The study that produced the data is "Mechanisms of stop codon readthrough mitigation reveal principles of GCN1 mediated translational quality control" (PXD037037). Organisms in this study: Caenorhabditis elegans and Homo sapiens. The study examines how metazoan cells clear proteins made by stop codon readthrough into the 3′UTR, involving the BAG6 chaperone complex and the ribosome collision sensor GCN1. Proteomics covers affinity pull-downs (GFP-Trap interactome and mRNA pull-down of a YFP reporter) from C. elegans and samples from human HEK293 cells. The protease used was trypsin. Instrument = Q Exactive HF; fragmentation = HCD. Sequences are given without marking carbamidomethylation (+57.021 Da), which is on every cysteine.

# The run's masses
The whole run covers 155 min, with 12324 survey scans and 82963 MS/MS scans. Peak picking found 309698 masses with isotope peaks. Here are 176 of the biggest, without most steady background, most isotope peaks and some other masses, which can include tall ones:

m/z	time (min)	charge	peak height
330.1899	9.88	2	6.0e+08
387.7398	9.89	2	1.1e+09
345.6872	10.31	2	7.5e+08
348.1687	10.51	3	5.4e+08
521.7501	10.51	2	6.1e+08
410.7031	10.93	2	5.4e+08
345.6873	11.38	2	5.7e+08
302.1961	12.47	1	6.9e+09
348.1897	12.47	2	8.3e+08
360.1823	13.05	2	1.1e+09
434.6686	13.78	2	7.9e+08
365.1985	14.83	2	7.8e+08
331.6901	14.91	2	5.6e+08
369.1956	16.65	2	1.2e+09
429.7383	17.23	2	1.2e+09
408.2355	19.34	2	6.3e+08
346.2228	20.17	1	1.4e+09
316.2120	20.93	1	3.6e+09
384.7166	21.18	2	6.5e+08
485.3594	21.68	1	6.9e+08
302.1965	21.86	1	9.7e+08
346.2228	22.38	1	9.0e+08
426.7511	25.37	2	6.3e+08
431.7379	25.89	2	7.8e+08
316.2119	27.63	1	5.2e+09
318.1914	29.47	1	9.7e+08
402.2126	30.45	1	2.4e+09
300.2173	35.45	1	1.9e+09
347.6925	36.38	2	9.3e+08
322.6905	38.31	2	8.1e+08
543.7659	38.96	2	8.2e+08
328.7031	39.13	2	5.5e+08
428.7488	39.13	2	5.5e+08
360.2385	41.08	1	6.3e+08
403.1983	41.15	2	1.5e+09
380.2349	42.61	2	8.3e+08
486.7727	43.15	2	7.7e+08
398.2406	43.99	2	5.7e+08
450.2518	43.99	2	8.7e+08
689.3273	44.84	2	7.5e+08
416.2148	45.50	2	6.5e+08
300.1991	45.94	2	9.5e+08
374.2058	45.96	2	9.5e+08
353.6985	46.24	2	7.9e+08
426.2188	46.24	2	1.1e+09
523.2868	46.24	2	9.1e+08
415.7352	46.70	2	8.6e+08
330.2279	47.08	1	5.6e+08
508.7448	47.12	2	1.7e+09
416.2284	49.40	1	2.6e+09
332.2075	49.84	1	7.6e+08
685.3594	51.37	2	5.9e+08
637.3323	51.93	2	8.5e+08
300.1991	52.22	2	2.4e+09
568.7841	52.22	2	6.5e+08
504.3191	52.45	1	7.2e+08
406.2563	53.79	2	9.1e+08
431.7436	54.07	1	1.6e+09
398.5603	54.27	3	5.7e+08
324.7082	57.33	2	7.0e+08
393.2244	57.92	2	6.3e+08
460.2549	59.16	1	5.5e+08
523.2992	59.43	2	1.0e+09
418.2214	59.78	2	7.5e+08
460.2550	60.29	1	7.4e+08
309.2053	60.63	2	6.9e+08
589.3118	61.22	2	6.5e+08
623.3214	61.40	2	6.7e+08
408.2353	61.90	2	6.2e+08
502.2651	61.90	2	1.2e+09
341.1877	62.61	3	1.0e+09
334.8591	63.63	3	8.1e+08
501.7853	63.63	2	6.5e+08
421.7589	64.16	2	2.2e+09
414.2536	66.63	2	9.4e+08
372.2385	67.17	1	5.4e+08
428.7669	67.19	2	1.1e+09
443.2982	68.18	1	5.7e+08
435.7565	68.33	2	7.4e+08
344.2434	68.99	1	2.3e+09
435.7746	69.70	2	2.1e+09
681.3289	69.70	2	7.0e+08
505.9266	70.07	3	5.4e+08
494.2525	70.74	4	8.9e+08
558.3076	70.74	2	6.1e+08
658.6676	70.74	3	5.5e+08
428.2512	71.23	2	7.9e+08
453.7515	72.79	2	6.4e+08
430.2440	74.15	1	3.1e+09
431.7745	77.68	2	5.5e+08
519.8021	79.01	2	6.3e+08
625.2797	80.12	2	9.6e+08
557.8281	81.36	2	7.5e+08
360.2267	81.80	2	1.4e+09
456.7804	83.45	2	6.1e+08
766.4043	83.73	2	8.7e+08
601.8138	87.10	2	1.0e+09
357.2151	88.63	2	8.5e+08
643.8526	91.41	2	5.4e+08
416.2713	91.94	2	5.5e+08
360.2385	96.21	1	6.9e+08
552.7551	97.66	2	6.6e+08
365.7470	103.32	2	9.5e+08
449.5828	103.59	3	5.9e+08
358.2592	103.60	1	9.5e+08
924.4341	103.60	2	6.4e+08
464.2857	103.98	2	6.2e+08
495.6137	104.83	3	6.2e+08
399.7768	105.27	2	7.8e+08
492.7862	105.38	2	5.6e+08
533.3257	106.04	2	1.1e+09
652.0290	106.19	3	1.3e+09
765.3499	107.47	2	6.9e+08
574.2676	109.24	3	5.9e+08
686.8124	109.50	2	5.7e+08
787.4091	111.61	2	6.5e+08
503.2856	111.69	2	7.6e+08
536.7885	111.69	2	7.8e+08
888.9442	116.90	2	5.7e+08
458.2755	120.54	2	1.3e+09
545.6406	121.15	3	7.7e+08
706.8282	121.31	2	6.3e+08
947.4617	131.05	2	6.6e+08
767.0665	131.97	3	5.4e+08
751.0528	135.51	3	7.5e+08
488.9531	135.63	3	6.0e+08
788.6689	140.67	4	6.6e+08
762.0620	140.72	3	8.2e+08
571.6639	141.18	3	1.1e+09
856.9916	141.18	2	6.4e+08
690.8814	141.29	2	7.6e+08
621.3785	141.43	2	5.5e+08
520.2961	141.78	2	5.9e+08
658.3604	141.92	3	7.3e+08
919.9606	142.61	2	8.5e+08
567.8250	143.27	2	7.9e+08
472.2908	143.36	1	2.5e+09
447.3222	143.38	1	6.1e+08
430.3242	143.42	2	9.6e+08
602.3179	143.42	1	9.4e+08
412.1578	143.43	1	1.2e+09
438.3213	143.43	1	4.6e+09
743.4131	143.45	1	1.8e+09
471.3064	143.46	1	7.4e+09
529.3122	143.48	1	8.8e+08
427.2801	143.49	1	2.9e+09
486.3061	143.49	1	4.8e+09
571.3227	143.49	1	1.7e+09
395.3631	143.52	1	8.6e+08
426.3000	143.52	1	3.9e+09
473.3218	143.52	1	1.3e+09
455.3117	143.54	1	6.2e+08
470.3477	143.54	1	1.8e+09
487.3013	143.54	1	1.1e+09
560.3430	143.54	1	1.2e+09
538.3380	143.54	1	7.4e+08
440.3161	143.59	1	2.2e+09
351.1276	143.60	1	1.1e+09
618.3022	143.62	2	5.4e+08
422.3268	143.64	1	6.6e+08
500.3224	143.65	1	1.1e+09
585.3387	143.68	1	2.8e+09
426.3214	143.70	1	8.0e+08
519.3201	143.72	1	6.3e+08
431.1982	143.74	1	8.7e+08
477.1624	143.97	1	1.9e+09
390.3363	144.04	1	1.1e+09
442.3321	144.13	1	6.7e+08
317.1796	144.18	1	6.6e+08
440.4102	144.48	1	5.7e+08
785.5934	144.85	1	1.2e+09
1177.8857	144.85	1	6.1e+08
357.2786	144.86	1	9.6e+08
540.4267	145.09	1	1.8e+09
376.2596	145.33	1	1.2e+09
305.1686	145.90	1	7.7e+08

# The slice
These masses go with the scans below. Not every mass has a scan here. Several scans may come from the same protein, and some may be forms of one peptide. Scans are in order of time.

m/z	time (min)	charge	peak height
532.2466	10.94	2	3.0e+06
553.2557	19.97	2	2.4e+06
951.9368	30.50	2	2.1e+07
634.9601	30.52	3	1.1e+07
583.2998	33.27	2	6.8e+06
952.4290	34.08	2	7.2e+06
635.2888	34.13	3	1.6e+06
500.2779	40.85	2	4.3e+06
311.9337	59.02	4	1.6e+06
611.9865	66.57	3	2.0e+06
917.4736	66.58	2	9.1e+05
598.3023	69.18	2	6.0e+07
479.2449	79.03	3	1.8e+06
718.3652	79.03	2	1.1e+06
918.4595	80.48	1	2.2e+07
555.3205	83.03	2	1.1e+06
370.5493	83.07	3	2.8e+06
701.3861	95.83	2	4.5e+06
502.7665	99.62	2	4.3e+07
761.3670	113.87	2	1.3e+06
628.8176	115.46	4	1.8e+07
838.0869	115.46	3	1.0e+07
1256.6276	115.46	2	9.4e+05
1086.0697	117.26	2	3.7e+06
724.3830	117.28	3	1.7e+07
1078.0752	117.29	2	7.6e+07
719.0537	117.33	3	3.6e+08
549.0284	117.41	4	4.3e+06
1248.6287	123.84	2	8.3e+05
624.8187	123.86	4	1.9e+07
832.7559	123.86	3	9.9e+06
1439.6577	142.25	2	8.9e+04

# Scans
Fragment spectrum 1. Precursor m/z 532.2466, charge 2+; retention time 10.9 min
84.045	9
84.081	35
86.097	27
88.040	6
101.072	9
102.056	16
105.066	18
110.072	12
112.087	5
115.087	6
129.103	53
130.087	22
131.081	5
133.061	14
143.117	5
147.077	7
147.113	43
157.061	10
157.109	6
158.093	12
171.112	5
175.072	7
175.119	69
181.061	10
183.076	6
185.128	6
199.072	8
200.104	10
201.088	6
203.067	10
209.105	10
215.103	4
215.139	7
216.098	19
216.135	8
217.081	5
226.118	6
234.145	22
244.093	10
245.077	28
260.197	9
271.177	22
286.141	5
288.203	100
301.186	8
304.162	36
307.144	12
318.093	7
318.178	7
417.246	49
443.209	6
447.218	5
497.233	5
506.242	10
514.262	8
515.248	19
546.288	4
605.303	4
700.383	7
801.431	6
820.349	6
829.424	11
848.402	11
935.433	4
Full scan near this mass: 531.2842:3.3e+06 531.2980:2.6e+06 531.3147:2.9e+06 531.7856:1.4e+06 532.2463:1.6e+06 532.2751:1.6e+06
Peaks accounted for: 84.045 is Imm-E-18, 84.081 is Imm-K-17, 101.072 is Imm-Q, 102.056 is Imm-E, 129.103 is y1-18, 130.087 is y1-17, 147.113 is y1, 199.072 is b2-17, 216.098 is b2, 307.144 is y2, 506.242 is y4, 605.303 is y5, 848.402 is y7
Peptide: SQNEVAQCK [75%]
From: UPF0375 protein C08F11.12 (C08F11.12, Q9U3R0) (or a close relative), if the peptide is right

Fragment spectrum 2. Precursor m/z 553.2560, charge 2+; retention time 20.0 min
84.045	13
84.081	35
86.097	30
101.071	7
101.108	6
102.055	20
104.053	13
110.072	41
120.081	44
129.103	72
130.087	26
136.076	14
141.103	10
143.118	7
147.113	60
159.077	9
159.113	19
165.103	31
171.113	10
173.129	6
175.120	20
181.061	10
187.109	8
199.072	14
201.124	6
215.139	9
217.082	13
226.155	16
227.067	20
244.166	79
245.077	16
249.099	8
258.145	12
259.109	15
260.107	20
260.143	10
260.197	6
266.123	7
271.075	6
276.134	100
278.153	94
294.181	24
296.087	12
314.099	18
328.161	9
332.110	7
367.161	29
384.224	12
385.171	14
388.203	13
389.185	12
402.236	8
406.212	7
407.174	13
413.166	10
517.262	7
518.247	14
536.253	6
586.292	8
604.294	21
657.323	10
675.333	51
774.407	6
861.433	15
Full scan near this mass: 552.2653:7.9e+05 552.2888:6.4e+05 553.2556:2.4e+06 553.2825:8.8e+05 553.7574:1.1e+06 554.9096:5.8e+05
Peaks accounted for: 84.045 is Imm-E-18, 84.081 is Imm-K-17, 101.108 is Imm-K, 102.055 is a1, 129.103 is y1-18, 130.087 is y1-17, 147.113 is y1, 217.082 is a2, 226.155 is y2-18, 227.067 is b2-18, 244.166 is y2, 245.077 is b2, 258.145 is internal-SVA, 314.099 is b3-18, 332.110 is b3, 384.224 is y4-18, 402.236 is y4, 413.166 is b4-18, 517.262 is y5, 604.294 is y6, 657.323 is y7-18, 675.333 is y7, 774.407 is y8, 861.433 is y9
Peptide: EDSVASDGTPK [99%]
From: ABC transporter domain-containing protein (pmp-4, O45730)

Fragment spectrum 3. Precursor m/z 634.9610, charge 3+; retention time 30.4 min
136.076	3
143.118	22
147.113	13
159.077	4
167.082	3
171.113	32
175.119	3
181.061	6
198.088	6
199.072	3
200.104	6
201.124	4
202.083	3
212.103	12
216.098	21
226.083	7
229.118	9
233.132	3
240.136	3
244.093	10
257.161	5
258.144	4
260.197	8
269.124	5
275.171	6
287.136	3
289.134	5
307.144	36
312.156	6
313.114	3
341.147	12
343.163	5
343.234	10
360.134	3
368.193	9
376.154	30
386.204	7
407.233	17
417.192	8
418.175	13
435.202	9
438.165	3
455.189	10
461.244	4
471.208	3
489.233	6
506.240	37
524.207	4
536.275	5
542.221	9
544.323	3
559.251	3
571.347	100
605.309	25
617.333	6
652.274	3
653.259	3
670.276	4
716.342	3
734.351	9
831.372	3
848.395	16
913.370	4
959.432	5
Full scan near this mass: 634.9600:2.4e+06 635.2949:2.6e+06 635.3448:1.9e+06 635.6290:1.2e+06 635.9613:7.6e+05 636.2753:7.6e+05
Peaks accounted for: 143.118 is a2, 147.113 is y1, 171.113 is b2, 240.136 is b3-18, 258.144 is b3, 269.124 is internal-ASQ-18, 287.136 is internal-ASQ, 289.134 is y2-18, 307.144 is y2, 341.147 is internal-PNE, 343.163 is internal-NEV, 360.134 is internal-AQC, 368.193 is b4-18, 386.204 is b4, 417.192 is y3-18, 418.175 is y3-17, 435.202 is y3, 455.189 is internal-PNEN, 506.240 is y4, 542.221 is internal-PNENS, 605.309 is y5, 670.276 is internal-PNENSQ, 716.342 is y6-18, 734.351 is y6, 831.372 is y7-17, 848.395 is y7, 959.432 is y8-17
Peptide: VASQPNENSQNEVAQCK [99%]
From: UPF0375 protein C08F11.12 (C08F11.12, Q9U3R0) (or a close relative)

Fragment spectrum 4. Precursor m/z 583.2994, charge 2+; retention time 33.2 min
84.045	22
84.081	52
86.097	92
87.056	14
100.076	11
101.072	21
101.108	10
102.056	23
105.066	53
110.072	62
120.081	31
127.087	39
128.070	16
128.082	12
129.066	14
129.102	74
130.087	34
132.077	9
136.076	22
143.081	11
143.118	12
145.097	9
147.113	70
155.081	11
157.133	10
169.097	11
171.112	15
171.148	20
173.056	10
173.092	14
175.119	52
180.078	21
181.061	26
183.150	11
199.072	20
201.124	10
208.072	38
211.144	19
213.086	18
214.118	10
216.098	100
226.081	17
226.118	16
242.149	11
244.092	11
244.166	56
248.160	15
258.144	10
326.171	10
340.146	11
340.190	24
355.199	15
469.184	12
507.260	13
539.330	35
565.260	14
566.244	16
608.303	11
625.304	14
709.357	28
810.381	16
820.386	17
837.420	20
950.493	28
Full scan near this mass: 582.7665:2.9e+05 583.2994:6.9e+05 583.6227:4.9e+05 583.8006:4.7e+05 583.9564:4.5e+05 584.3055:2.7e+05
Peaks accounted for: 84.045 is Imm-Q-17, 84.081 is Imm-K-17, 86.097 is Imm-L/I, 101.072 is Imm-Q, 101.108 is Imm-K, 129.102 is y1-18, 130.087 is y1-17, 147.113 is y1, 199.072 is b2-17, 216.098 is b2, 248.160 is y2, 507.260 is y4, 608.303 is y5, 709.357 is y6, 820.386 is y7-17, 837.420 is y7, 950.493 is y8
Peptide: SQLQTTCVTK [99%]
From: UPF0375 protein C08F11.12 (C08F11.12, Q9U3R0) (or a close relative)

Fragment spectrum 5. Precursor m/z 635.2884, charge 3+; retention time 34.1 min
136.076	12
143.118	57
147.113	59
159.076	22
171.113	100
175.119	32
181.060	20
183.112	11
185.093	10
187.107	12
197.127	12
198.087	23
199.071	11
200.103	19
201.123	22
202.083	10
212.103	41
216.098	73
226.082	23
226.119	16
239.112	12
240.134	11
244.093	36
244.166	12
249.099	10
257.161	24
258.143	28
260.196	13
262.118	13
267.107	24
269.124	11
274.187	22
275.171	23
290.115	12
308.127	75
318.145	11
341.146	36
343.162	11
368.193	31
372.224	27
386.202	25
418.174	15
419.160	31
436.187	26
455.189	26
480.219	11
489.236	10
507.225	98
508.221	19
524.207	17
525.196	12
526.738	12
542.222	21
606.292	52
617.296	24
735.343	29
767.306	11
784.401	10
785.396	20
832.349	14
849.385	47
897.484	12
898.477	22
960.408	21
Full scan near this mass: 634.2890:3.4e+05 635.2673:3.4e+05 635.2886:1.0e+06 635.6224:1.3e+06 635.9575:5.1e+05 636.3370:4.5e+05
Relative to scan 3, the neutral mass is about 0.98 Da heavier. Recurring here: scan 3's b2, b3, b4 and y1. Shifted by that mass: that scan's y3 to 436.187, y4 to 507.225, y5 to 606.292, y6 to 735.343, y7 to 849.385.
Peaks accounted for: 143.118 is a2, 147.113 is y1, 159.076 is internal-AS, 171.113 is b2, 198.087 is internal-SQ-18, 202.083 is internal-NS, 212.103 is internal-PN, 216.098 is internal-SQ, 226.082 is internal-NE-18, 226.119 is internal-QP, 240.134 is b3-18, 244.093 is internal-NE, 258.143 is b3, 290.115 is y2-17, 341.146 is internal-PNE, 343.162 is internal-NEV, 368.193 is b4-18, 386.202 is b4, 418.174 is y3-18, 419.160 is y3-17, 436.187 is y3, 455.189 is internal-PNEN, 480.219 is y8-18^2, 507.225 is y4, 542.222 is internal-PNENS, 606.292 is y5, 735.343 is y6, 832.349 is y7-17, 849.385 is y7, 960.408 is y8-17
Peptide: VASQPNENSQNEVAQ[Deamidated]CK [95%]
From: UPF0375 protein C08F11.12 (C08F11.12, Q9U3R0) (or a close relative)

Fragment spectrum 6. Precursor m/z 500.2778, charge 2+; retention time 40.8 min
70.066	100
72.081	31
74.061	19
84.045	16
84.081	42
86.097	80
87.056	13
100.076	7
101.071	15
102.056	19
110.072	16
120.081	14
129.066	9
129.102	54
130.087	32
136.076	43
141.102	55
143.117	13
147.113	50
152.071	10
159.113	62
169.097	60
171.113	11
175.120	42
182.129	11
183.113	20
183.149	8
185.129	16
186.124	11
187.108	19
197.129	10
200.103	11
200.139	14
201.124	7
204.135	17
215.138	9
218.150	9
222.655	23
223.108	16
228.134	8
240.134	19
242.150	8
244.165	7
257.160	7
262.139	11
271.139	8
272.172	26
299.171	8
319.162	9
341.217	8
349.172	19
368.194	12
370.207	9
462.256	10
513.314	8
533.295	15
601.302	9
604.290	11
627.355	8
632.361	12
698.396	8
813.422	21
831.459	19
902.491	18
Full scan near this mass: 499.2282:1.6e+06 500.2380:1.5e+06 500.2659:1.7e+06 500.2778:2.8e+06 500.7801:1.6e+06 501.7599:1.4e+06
Peaks accounted for: 70.066 is Imm-P, 72.081 is Imm-V, 84.045 is Imm-Q-17, 84.081 is Imm-K-17, 86.097 is Imm-L/I, 101.071 is Imm-Q, 129.102 is y1-18, 130.087 is y1-17, 141.102 is a2, 143.117 is internal-VA-28, 147.113 is y1, 169.097 is b2, 171.113 is internal-VA, 183.113 is internal-LS-18, 185.129 is internal-AL, 200.103 is internal-AQ, 200.139 is internal-QV-28, 201.124 is internal-LS, 228.134 is internal-QV, 240.134 is b3, 262.139 is y2, 271.139 is internal-AAQ, 299.171 is internal-AQV, 349.172 is y3, 368.194 is b4, 370.207 is internal-AAQV, 462.256 is y4, 533.295 is y5, 632.361 is y6, 831.459 is y8, 902.491 is y9
Peptide: PAAQVALSDK [99%]
From: Protein sax-3 (sax-3, G5EBF1)

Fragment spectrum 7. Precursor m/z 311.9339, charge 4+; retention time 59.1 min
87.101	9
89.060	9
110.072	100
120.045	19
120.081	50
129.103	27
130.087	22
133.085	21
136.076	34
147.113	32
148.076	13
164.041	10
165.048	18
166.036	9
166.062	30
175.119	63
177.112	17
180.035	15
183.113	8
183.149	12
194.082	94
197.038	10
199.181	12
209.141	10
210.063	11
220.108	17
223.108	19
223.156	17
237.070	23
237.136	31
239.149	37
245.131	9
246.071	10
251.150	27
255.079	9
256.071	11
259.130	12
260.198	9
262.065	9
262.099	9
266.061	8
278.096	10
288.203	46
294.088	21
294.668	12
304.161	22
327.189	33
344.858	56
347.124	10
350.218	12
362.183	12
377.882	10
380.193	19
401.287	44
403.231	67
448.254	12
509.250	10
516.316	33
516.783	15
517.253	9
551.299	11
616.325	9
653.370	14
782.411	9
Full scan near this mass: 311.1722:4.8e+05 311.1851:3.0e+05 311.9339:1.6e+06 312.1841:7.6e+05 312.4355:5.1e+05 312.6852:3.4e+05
Peaks accounted for: 110.072 is Imm-H, 175.119 is y1, 304.161 is y2, 327.189 is y5^2, 344.858 is y8^3, 350.218 is b3, 362.183 is internal-HLE-18, 377.882 is y9^3, 380.193 is internal-HLE, 403.231 is y3, 448.254 is y7^2, 516.316 is y4, 516.783 is y8^2, 517.253 is internal-HLEH, 653.370 is y5, 782.411 is y6
Peptide: IVHLEHIVER [99%]
From: ABC transporter domain-containing protein (pmp-4, O45730)

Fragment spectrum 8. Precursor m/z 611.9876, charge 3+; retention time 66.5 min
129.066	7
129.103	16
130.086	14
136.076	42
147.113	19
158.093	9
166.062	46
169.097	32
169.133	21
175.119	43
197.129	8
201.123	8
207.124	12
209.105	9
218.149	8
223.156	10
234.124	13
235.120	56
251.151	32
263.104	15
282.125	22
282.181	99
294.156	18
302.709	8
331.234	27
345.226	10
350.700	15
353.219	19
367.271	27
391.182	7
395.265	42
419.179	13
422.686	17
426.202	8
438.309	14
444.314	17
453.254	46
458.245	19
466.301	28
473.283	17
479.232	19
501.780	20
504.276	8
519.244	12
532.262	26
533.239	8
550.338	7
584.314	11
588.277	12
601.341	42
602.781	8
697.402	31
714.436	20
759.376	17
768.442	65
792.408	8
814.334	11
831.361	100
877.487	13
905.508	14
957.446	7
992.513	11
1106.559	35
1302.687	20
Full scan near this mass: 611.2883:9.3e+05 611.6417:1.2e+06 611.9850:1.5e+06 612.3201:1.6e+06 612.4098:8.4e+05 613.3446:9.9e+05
Peaks accounted for: 136.076 is Imm-Y, 158.093 is y1-17, 175.119 is y1, 223.156 is a2, 251.151 is b2, 345.226 is y3, 419.179 is internal-HSGH, 473.283 is y4, 479.232 is b9^2, 532.262 is b5, 584.314 is y5-17, 601.341 is y5, 697.402 is y6-17, 714.436 is y6, 792.408 is y14^2, 877.487 is y7, 957.446 is b9, 992.513 is y8, 1106.559 is y9, 1302.687 is y11
Peptide: IHSGHPVNDYIQQAVR [99%]
From: Small ribosomal subunit protein uS3 (rps-3, P48152)

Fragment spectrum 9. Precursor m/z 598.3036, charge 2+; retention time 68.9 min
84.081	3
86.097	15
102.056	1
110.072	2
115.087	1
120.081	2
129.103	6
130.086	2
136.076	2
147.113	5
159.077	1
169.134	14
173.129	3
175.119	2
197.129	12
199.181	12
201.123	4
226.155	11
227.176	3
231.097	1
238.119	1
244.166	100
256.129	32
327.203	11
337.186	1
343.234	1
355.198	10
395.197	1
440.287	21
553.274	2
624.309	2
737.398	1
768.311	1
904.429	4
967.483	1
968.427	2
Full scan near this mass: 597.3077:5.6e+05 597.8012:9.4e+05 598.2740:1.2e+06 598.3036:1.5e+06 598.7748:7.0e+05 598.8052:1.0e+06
Peaks accounted for: 86.097 is Imm-L/I, 102.056 is a1, 136.076 is Imm-Y, 175.119 is y1, 201.123 is a2, 553.274 is y5, 624.309 is y6, 737.398 is y7, 967.483 is y9
Peptide: EVTELAGYTGR [90%]
From: ABC transporter domain-containing protein (pmp-4, O45730)

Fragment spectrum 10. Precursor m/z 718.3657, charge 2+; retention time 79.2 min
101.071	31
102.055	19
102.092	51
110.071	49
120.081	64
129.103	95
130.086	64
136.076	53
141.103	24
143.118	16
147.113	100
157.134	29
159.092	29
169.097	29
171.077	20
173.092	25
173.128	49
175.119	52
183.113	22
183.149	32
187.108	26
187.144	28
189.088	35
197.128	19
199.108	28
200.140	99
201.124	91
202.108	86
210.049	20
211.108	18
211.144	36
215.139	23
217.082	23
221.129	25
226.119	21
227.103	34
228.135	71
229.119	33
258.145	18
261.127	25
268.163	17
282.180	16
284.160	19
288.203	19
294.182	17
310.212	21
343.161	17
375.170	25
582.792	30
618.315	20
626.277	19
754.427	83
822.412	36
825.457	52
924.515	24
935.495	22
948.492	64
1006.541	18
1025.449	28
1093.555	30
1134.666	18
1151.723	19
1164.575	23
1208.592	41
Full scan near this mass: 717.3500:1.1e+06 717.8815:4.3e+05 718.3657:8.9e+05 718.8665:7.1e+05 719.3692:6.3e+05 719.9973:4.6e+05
Peaks accounted for: 120.081 is Imm-F, 129.103 is y1-18, 130.086 is y1-17, 147.113 is y1, 200.140 is a2, 211.108 is b2-17, 228.135 is b2, 294.182 is y2, 343.161 is b3, 822.412 is y7, 935.495 is y8, 1006.541 is y9, 1093.555 is y10, 1208.592 is y11
Peptide: NLDSAIADRDAFK [99%]
From: ATPase morc-1 (morc-1, Q23243)

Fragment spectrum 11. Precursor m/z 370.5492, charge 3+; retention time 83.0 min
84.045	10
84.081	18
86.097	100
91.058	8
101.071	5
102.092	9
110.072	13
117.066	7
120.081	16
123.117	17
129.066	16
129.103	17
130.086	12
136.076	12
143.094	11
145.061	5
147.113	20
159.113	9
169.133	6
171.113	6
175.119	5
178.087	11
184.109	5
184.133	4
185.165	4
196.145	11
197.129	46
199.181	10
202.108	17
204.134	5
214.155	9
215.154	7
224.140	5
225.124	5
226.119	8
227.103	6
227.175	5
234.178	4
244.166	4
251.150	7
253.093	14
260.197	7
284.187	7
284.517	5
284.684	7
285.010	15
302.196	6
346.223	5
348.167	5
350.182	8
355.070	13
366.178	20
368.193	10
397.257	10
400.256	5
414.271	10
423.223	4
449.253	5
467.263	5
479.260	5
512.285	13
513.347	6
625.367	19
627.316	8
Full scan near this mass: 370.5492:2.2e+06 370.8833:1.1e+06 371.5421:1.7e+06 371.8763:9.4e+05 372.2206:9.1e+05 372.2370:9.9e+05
Peaks accounted for: 84.045 is Imm-Q-17, 84.081 is Imm-K-17, 86.097 is Imm-L/I, 101.071 is a1, 110.072 is Imm-H, 129.103 is y1-18, 130.086 is y1-17, 147.113 is y1, 214.155 is a2, 224.140 is b2-18, 225.124 is b2-17, 260.197 is y2, 366.178 is internal-LDH, 368.193 is b4-18, 397.257 is y3, 467.263 is b5-18, 479.260 is internal-LDHL, 512.285 is y4, 625.367 is y5
Peptide: QIGSVLDHLK [99%]
From: ATPase morc-1 (morc-1, Q23243)

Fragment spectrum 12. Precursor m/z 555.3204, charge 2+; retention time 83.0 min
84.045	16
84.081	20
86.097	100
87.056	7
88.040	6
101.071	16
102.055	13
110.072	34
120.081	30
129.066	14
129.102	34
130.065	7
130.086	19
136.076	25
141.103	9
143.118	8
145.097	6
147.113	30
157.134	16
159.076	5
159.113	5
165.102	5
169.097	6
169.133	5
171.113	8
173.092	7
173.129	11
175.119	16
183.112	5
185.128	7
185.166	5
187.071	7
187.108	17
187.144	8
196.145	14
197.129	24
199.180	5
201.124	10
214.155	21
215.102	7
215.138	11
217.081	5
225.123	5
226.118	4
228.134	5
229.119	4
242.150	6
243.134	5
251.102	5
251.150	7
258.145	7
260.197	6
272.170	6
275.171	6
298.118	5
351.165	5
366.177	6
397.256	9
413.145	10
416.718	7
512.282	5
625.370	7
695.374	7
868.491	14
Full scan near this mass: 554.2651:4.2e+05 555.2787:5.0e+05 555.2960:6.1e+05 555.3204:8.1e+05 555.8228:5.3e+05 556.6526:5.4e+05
The same neutral mass as scan 11, at another charge and at about the same time. Recurring here: scan 11's y1, y2, y3, y4 and y5.
Peaks accounted for: 84.045 is Imm-Q-17, 84.081 is Imm-K-17, 86.097 is Imm-L/I, 88.040 is Imm-D, 101.071 is a1, 110.072 is Imm-H, 129.102 is y1-18, 130.086 is y1-17, 147.113 is y1, 214.155 is a2, 225.123 is b2-17, 242.150 is b2, 258.145 is internal-IGS, 260.197 is y2, 366.177 is internal-LDH, 397.256 is y3, 416.718 is b8-18^2, 512.282 is y4, 625.370 is y5, 695.374 is b7-18, 868.491 is y8
Peptide: QIGSVLDHLK [99%]
From: ATPase morc-1 (morc-1, Q23243)

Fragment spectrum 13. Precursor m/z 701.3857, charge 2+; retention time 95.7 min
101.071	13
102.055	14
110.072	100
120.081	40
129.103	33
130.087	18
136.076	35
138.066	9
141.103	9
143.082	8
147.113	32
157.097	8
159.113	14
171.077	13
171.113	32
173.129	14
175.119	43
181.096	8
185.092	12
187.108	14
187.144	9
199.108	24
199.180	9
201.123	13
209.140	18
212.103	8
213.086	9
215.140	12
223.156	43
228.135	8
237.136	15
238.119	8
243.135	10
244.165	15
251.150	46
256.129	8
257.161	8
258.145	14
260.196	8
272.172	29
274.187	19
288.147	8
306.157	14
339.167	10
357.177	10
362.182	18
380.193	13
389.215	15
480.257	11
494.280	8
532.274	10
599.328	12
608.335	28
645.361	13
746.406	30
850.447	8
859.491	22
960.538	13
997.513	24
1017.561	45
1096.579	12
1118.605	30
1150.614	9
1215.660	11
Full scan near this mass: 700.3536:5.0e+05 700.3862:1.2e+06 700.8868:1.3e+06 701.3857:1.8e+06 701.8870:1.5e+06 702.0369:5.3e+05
Peaks accounted for: 102.055 is Imm-E, 159.113 is a2, 175.119 is y1, 187.108 is b2, 238.119 is internal-PTG-18, 256.129 is internal-PTG, 257.161 is y2-17, 274.187 is y2, 357.177 is internal-PTGT, 532.274 is y4, 599.328 is y11-18^2, 608.335 is y11^2, 645.361 is y5, 746.406 is y6, 859.491 is y7, 960.538 is y8, 1017.561 is y9, 1118.605 is y10, 1215.660 is y11
Peptide: VSPTGTLTIEEVR [99%]
From: Protein sax-3 (sax-3, G5EBF1)

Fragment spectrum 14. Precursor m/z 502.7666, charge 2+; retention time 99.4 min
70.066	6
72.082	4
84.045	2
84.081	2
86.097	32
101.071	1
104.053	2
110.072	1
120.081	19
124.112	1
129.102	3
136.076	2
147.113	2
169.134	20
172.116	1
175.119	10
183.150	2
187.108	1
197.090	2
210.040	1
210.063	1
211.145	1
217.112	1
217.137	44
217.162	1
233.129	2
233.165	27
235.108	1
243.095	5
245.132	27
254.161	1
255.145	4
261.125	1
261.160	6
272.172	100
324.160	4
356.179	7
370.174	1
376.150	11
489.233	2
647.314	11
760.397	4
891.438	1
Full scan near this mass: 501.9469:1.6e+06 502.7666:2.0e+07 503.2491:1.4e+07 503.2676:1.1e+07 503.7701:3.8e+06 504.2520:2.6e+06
Peaks accounted for: 70.066 is Imm-P, 86.097 is Imm-L/I, 104.053 is Imm-M, 136.076 is Imm-Y, 175.119 is y1, 183.150 is internal-LP-28, 211.145 is internal-LP, 217.137 is a2, 233.129 is internal-PY-28, 245.132 is b2, 254.161 is y2-18, 255.145 is y2-17, 261.125 is internal-PY, 272.172 is y2, 324.160 is y5^2, 370.174 is y3-17, 376.150 is internal-PYD, 489.233 is internal-LPYD, 647.314 is y5, 760.397 is y6, 891.438 is y7
Peptide: IMLPYDPR [99%]
From: Small ribosomal subunit protein uS3 (rps-3, P48152)

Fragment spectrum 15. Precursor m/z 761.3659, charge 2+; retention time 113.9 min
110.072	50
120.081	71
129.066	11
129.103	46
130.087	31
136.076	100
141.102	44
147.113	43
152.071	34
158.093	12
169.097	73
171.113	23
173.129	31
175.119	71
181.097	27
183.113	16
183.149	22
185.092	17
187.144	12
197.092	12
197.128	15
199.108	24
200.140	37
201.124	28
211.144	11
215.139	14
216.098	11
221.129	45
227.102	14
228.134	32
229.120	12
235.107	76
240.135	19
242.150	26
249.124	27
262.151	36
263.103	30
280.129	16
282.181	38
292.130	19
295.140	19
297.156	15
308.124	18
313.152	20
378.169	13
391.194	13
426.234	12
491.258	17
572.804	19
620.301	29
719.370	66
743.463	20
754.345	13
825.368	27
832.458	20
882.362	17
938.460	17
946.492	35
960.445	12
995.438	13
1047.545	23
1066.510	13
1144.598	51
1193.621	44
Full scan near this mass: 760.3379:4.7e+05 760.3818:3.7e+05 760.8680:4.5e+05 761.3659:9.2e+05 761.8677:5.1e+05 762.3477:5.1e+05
Peaks accounted for: 120.081 is Imm-F, 158.093 is y1-17, 175.119 is y1, 235.107 is a2, 262.151 is y2, 263.103 is b2, 295.140 is internal-PTN-18, 313.152 is internal-PTN, 426.234 is internal-PTNI, 491.258 is y4, 572.804 is y10^2, 620.301 is y5, 719.370 is y6, 832.458 is y7, 946.492 is y8, 1047.545 is y9, 1144.598 is y10
Peptide: DFDPTNIVEQTSR [99%]
From: ATPase morc-1 (morc-1, Q23243)

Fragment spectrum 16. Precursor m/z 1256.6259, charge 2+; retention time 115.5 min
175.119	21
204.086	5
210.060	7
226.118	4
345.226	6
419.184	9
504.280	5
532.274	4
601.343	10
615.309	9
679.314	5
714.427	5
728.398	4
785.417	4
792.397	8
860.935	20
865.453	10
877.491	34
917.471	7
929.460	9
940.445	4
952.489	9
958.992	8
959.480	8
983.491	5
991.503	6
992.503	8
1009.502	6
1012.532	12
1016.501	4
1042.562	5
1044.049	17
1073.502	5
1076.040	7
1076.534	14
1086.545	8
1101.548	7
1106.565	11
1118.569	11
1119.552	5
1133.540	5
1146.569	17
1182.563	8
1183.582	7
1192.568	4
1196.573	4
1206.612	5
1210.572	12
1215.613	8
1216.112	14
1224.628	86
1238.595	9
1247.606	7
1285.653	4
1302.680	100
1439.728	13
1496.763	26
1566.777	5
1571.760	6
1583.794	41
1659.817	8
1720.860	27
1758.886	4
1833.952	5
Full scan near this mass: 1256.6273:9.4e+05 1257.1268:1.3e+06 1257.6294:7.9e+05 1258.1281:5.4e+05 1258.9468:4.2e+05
Against scan 8, this peptide measures about 678.30 Da heavier. The peaks in common include that scan's y1, y3, y5, y6, y7, y8, y9 and y11. Shifted by that mass: scan 8's b2 to 929.460 (b8 here), b5 to 1210.572 (b11 here).
Peaks accounted for: 175.119 is y1, 345.226 is y3, 504.280 is a5, 532.274 is b5, 601.343 is y5, 679.314 is b6, 714.427 is y6, 728.398 is b7-64, 792.397 is b7, 860.935 is y15^2, 865.453 is b8-64, 877.491 is y7, 917.471 is y16^2, 929.460 is b8, 952.489 is b9-64, 992.503 is y8, 1016.501 is b9, 1044.049 is y19-64^2, 1073.502 is b10, 1076.040 is y19^2, 1076.534 is y19^2+i, 1106.565 is y9, 1133.540 is y20^2, 1146.569 is b11-64, 1192.568 is b11-18, 1210.572 is b11, 1224.628 is precursor-64^2, 1247.606 is precursor-18^2, 1285.653 is y11-17, 1302.680 is y11, 1439.728 is y12, 1496.763 is y13, 1566.777 is y14-17, 1571.760 is b15-64, 1583.794 is y14, 1720.860 is y15, 1833.952 is y16
Peptide: FVDGLM[Oxidation]IHSGHPVNDYIQQAVR [99%]
From: Small ribosomal subunit protein uS3 (rps-3, P48152)

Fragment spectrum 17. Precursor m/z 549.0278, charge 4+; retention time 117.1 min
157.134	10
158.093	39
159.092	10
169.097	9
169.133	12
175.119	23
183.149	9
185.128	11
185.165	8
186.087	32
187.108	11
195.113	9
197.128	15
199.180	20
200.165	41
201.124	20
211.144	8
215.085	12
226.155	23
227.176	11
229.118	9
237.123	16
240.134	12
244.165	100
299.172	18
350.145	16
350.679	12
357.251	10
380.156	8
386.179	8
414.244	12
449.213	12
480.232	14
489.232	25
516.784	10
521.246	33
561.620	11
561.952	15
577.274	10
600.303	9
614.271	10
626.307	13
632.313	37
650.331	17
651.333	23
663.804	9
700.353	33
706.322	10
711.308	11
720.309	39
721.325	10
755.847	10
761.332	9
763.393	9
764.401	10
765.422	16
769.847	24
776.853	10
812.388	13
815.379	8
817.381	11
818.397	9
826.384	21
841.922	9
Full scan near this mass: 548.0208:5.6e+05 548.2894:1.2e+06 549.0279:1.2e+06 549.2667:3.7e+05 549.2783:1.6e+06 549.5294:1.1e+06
Peaks accounted for: 158.093 is a2, 186.087 is b2, 226.155 is y2-18, 244.165 is y2, 299.172 is b3, 350.145 is internal-PDH, 357.251 is y3, 449.213 is internal-PDHV, 480.232 is y8-18^2, 489.232 is y8^2, 561.620 is y14^3, 561.952 is y14^3+i, 577.274 is internal-PDHVQ, 600.303 is b11-17^2, 632.313 is y16^3, 841.922 is y14^2
Peptide: NALPDHVQIVEPQEEVLPK plus a calcium ion in place of two protons (+37.947 Da), site not determined [35%]
From: Small ribosomal subunit protein uS3 (rps-3, P48152), if the peptide is right

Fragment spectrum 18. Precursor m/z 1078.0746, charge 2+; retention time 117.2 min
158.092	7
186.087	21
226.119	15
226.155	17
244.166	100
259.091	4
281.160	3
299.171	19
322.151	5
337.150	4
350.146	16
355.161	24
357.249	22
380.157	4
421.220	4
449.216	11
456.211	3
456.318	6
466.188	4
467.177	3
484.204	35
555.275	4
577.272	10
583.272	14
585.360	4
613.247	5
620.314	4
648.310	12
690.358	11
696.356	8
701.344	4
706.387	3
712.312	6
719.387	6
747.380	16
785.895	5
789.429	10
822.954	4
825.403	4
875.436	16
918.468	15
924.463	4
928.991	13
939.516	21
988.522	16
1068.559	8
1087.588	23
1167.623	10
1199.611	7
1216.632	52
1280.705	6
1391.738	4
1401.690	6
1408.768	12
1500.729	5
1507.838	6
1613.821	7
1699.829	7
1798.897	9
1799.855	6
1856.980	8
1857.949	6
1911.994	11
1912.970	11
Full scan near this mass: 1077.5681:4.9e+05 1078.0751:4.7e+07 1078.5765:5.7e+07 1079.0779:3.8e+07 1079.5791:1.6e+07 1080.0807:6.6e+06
Peaks accounted for: 158.092 is a2, 186.087 is b2, 226.119 is internal-PQ, 226.155 is y2-18, 244.166 is y2, 259.091 is internal-EE, 281.160 is b3-18, 299.171 is b3, 337.150 is internal-EPQ-18, 350.146 is internal-PDH, 355.161 is internal-EPQ, 357.249 is y3, 449.216 is internal-PDHV, 456.318 is y4, 484.204 is internal-EPQE, 577.272 is internal-PDHVQ, 583.272 is internal-PQEEV, 585.360 is y5, 620.314 is a6, 648.310 is b6, 690.358 is internal-PDHVQI, 696.356 is internal-PQEEVL, 719.387 is a7, 747.380 is b7, 785.895 is b14^2, 822.954 is y14^2, 875.436 is b8, 928.991 is y16^2, 939.516 is y8, 988.522 is b9, 1068.559 is y9, 1087.588 is b10, 1167.623 is y10, 1199.611 is b11-17, 1216.632 is b11, 1280.705 is y11, 1391.738 is y12-17, 1408.768 is y12, 1507.838 is y13, 1699.829 is b15, 1798.897 is b16, 1856.980 is y16, 1911.994 is b17
Peptide: NALPDHVQIVEPQEEVLPK [99%]
From: Small ribosomal subunit protein uS3 (rps-3, P48152)

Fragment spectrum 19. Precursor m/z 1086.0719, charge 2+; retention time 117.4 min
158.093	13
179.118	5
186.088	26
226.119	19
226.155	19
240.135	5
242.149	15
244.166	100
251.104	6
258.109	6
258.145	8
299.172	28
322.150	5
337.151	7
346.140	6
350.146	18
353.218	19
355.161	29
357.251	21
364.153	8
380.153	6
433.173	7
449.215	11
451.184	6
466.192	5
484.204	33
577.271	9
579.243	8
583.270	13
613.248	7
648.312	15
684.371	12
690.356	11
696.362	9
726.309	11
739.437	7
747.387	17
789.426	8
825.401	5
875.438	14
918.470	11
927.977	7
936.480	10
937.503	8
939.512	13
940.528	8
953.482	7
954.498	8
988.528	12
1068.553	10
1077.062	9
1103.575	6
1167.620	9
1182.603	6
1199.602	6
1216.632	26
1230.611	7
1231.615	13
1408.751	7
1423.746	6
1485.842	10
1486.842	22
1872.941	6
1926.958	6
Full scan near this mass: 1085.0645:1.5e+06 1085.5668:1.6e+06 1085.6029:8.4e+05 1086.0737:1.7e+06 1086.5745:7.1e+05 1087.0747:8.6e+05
Peaks accounted for: nothing assigned
Peptide: no peptide assigned

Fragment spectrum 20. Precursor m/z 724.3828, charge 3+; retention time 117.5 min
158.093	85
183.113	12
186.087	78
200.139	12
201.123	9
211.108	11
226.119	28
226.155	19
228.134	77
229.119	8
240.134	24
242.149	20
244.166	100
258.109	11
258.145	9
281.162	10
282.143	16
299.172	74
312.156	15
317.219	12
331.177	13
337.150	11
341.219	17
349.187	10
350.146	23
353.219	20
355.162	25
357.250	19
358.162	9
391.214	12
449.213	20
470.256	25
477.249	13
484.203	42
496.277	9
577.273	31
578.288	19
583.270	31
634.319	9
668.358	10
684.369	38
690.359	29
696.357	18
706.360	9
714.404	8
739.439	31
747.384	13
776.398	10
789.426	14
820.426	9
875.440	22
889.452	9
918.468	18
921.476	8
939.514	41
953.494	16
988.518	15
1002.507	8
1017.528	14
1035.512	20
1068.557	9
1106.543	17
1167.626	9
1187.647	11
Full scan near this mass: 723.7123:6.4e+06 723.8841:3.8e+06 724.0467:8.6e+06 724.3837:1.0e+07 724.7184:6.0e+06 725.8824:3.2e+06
Peaks accounted for: nothing assigned
Peptide: unknown

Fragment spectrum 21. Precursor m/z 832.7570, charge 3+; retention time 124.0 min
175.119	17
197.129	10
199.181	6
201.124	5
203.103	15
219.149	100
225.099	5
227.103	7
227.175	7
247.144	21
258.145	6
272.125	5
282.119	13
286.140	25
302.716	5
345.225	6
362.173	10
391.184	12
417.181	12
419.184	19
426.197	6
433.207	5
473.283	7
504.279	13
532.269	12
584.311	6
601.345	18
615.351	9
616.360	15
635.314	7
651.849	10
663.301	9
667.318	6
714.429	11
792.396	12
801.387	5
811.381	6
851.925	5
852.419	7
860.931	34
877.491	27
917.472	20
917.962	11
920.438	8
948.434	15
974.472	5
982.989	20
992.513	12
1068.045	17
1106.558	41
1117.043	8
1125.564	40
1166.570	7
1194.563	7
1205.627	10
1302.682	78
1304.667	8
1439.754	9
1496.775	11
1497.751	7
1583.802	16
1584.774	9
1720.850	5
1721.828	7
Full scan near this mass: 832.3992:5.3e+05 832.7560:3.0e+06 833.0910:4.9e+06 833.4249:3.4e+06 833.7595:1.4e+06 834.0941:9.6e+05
Compared with scan 16, the neutral mass is about 15.99 Da lighter. Shared peaks include scan 16's y9, y11, y12, y13, y14, y15, y15^2 and y16^2. Shifted by that mass, divided by the ion's charge: that scan's b11 to 1194.563, y19^2 to 1068.045, y20^2 to 1125.564.
Peaks accounted for: 175.119 is y1, 197.129 is internal-PV, 219.149 is a2, 225.099 is internal-HS, 247.144 is b2, 272.125 is internal-VDG, 282.119 is internal-HSG, 286.140 is internal-DGL, 345.225 is y3, 362.173 is b3, 417.181 is internal-DGLM, 419.184 is b4, 426.197 is internal-PVND, 473.283 is y4, 504.279 is a5, 532.269 is b5, 584.311 is y5-17, 601.345 is y5, 651.849 is y11^2, 714.429 is y6, 792.396 is y14^2, 801.387 is b15-18^2, 851.925 is y15-18^2, 852.419 is y15-17^2, 860.931 is y15^2, 877.491 is y7, 917.472 is y16^2, 974.472 is y17-17^2, 982.989 is y17^2, 992.513 is y8, 1068.045 is y19^2, 1106.558 is y9, 1117.043 is y20-17^2, 1125.564 is y20^2, 1166.570 is y21-17^2, 1194.563 is b11, 1205.627 is y10, 1302.682 is y11, 1439.754 is y12, 1496.775 is y13, 1583.802 is y14, 1720.850 is y15
Peptide: FVDGLMIHSGHPVNDYIQQAVR [99%]
From: Small ribosomal subunit protein uS3 (rps-3, P48152)

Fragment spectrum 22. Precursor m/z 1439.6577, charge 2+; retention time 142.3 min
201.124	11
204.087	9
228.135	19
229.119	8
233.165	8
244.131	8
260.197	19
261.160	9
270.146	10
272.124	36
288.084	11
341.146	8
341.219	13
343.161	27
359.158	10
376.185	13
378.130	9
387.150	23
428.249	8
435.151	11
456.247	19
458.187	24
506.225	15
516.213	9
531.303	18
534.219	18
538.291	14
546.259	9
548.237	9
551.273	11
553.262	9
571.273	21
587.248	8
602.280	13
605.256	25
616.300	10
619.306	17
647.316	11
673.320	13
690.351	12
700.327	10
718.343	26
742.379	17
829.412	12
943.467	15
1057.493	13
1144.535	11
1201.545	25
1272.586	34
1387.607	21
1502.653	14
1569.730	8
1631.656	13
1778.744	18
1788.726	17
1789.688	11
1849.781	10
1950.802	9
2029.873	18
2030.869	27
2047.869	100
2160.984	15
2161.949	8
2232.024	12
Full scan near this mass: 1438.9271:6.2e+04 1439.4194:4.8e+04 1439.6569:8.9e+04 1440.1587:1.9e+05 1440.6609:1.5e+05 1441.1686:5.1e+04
Peaks accounted for: 201.124 is internal-DL-28, 228.135 is internal-GVA, 229.119 is internal-DL, 233.165 is a2, 260.197 is y2, 261.160 is b2, 270.146 is internal-PTA, 272.124 is internal-DGV, 288.084 is internal-DDG, 341.219 is internal-GVAL, 343.161 is internal-DGVA, 376.185 is b3, 378.130 is internal-FDD, 387.150 is internal-DDGV, 435.151 is internal-FDDG, 538.291 is y4, 546.259 is internal-PTAFE, 548.237 is b5, 619.306 is a6, 647.316 is b6, 690.351 is a7, 700.327 is b7-18, 718.343 is b7, 742.379 is y6, 829.412 is y7, 943.467 is y8, 1057.493 is y9, 1144.535 is y10, 1201.545 is y11, 1272.586 is y12, 1387.607 is y13, 1502.653 is y14, 1631.656 is y15, 1778.744 is y16, 1849.781 is y17, 1950.802 is y18, 2029.873 is y19-18, 2030.869 is y19-17, 2047.869 is y19, 2160.984 is y20, 2232.024 is y21
Peptide: IFDDGVALPTAFEDDAGSNNSGFYDLK [99%]
From: Ubiquitin carboxyl-terminal hydrolase 14 (usp-14, Q17361)

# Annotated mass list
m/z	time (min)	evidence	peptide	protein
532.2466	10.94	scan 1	SQNEVAQCK (uncertain)	C08F11.12 (or a close relative), if the peptide is right
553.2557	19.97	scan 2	EDSVASDGTPK	pmp-4
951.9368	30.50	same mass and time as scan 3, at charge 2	VASQPNENSQNEVAQCK	C08F11.12 (or a close relative)
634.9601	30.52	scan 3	VASQPNENSQNEVAQCK	C08F11.12 (or a close relative)
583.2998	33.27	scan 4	SQLQTTCVTK	C08F11.12 (or a close relative)
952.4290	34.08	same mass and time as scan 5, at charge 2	VASQPNENSQNEVAQ[Deamidated]CK	C08F11.12 (or a close relative)
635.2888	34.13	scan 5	VASQPNENSQNEVAQ[Deamidated]CK	C08F11.12 (or a close relative)
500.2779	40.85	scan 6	PAAQVALSDK	sax-3
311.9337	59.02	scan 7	IVHLEHIVER	pmp-4
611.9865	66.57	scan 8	IHSGHPVNDYIQQAVR	rps-3
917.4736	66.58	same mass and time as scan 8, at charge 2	IHSGHPVNDYIQQAVR	rps-3
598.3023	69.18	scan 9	EVTELAGYTGR	pmp-4
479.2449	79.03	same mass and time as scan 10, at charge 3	NLDSAIADRDAFK	morc-1
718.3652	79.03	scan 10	NLDSAIADRDAFK	morc-1
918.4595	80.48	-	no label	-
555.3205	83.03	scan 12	QIGSVLDHLK	morc-1
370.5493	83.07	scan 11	QIGSVLDHLK	morc-1
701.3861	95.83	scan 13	VSPTGTLTIEEVR	sax-3
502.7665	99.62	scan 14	IMLPYDPR	rps-3
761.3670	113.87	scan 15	DFDPTNIVEQTSR	morc-1
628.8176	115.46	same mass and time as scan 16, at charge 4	FVDGLM[Oxidation]IHSGHPVNDYIQQAVR	rps-3
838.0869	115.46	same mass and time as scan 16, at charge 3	FVDGLM[Oxidation]IHSGHPVNDYIQQAVR	rps-3
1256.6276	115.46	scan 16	FVDGLM[Oxidation]IHSGHPVNDYIQQAVR	rps-3
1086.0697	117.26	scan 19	no label	-
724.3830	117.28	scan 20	no label	-
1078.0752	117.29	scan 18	NALPDHVQIVEPQEEVLPK	rps-3
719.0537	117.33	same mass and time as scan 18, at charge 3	NALPDHVQIVEPQEEVLPK	rps-3
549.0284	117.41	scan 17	NALPDHVQIVEPQEEVLPK and a calcium ion in place of two protons (+37.947 Da), position not fixed by the fragments (only a guess)	rps-3, if the peptide is right
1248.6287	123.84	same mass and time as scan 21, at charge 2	FVDGLMIHSGHPVNDYIQQAVR	rps-3
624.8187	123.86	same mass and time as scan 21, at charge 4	FVDGLMIHSGHPVNDYIQQAVR	rps-3
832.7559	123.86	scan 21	FVDGLMIHSGHPVNDYIQQAVR	rps-3
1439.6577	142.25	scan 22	IFDDGVALPTAFEDDAGSNNSGFYDLK	usp-14

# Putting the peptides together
- Scans 2, 7 and 9: 3 peptides of ABC transporter domain-containing protein (pmp-4, O45730). These scans cover residues 52-62, 407-417 and 576-585 of its 734 residues.
- Scans 3, 4 and 5: 2 peptides of UPF0375 protein C08F11.12 (C08F11.12, Q9U3R0). These scans cover residues 23-32 and 72-88 of its 117 residues. Each could also come from a close relative. Scan 1 may belong here too.
- Scans 6 and 13: 2 peptides of Protein sax-3 (sax-3, G5EBF1). These scans cover residues 372-384 and 628-637 of its 1273 residues.
- Scans 8, 14, 16, 18 and 21: 4 peptides of Small ribosomal subunit protein uS3 (rps-3, P48152). These scans cover residues 154-175, 190-197 and 204-222 of its 247 residues. Scan 17 may belong here too.
- Scans 10, 11, 12 and 15: 3 peptides of ATPase morc-1 (morc-1, Q23243). These scans cover residues 340-352, 774-786 and 805-814 of its 845 residues.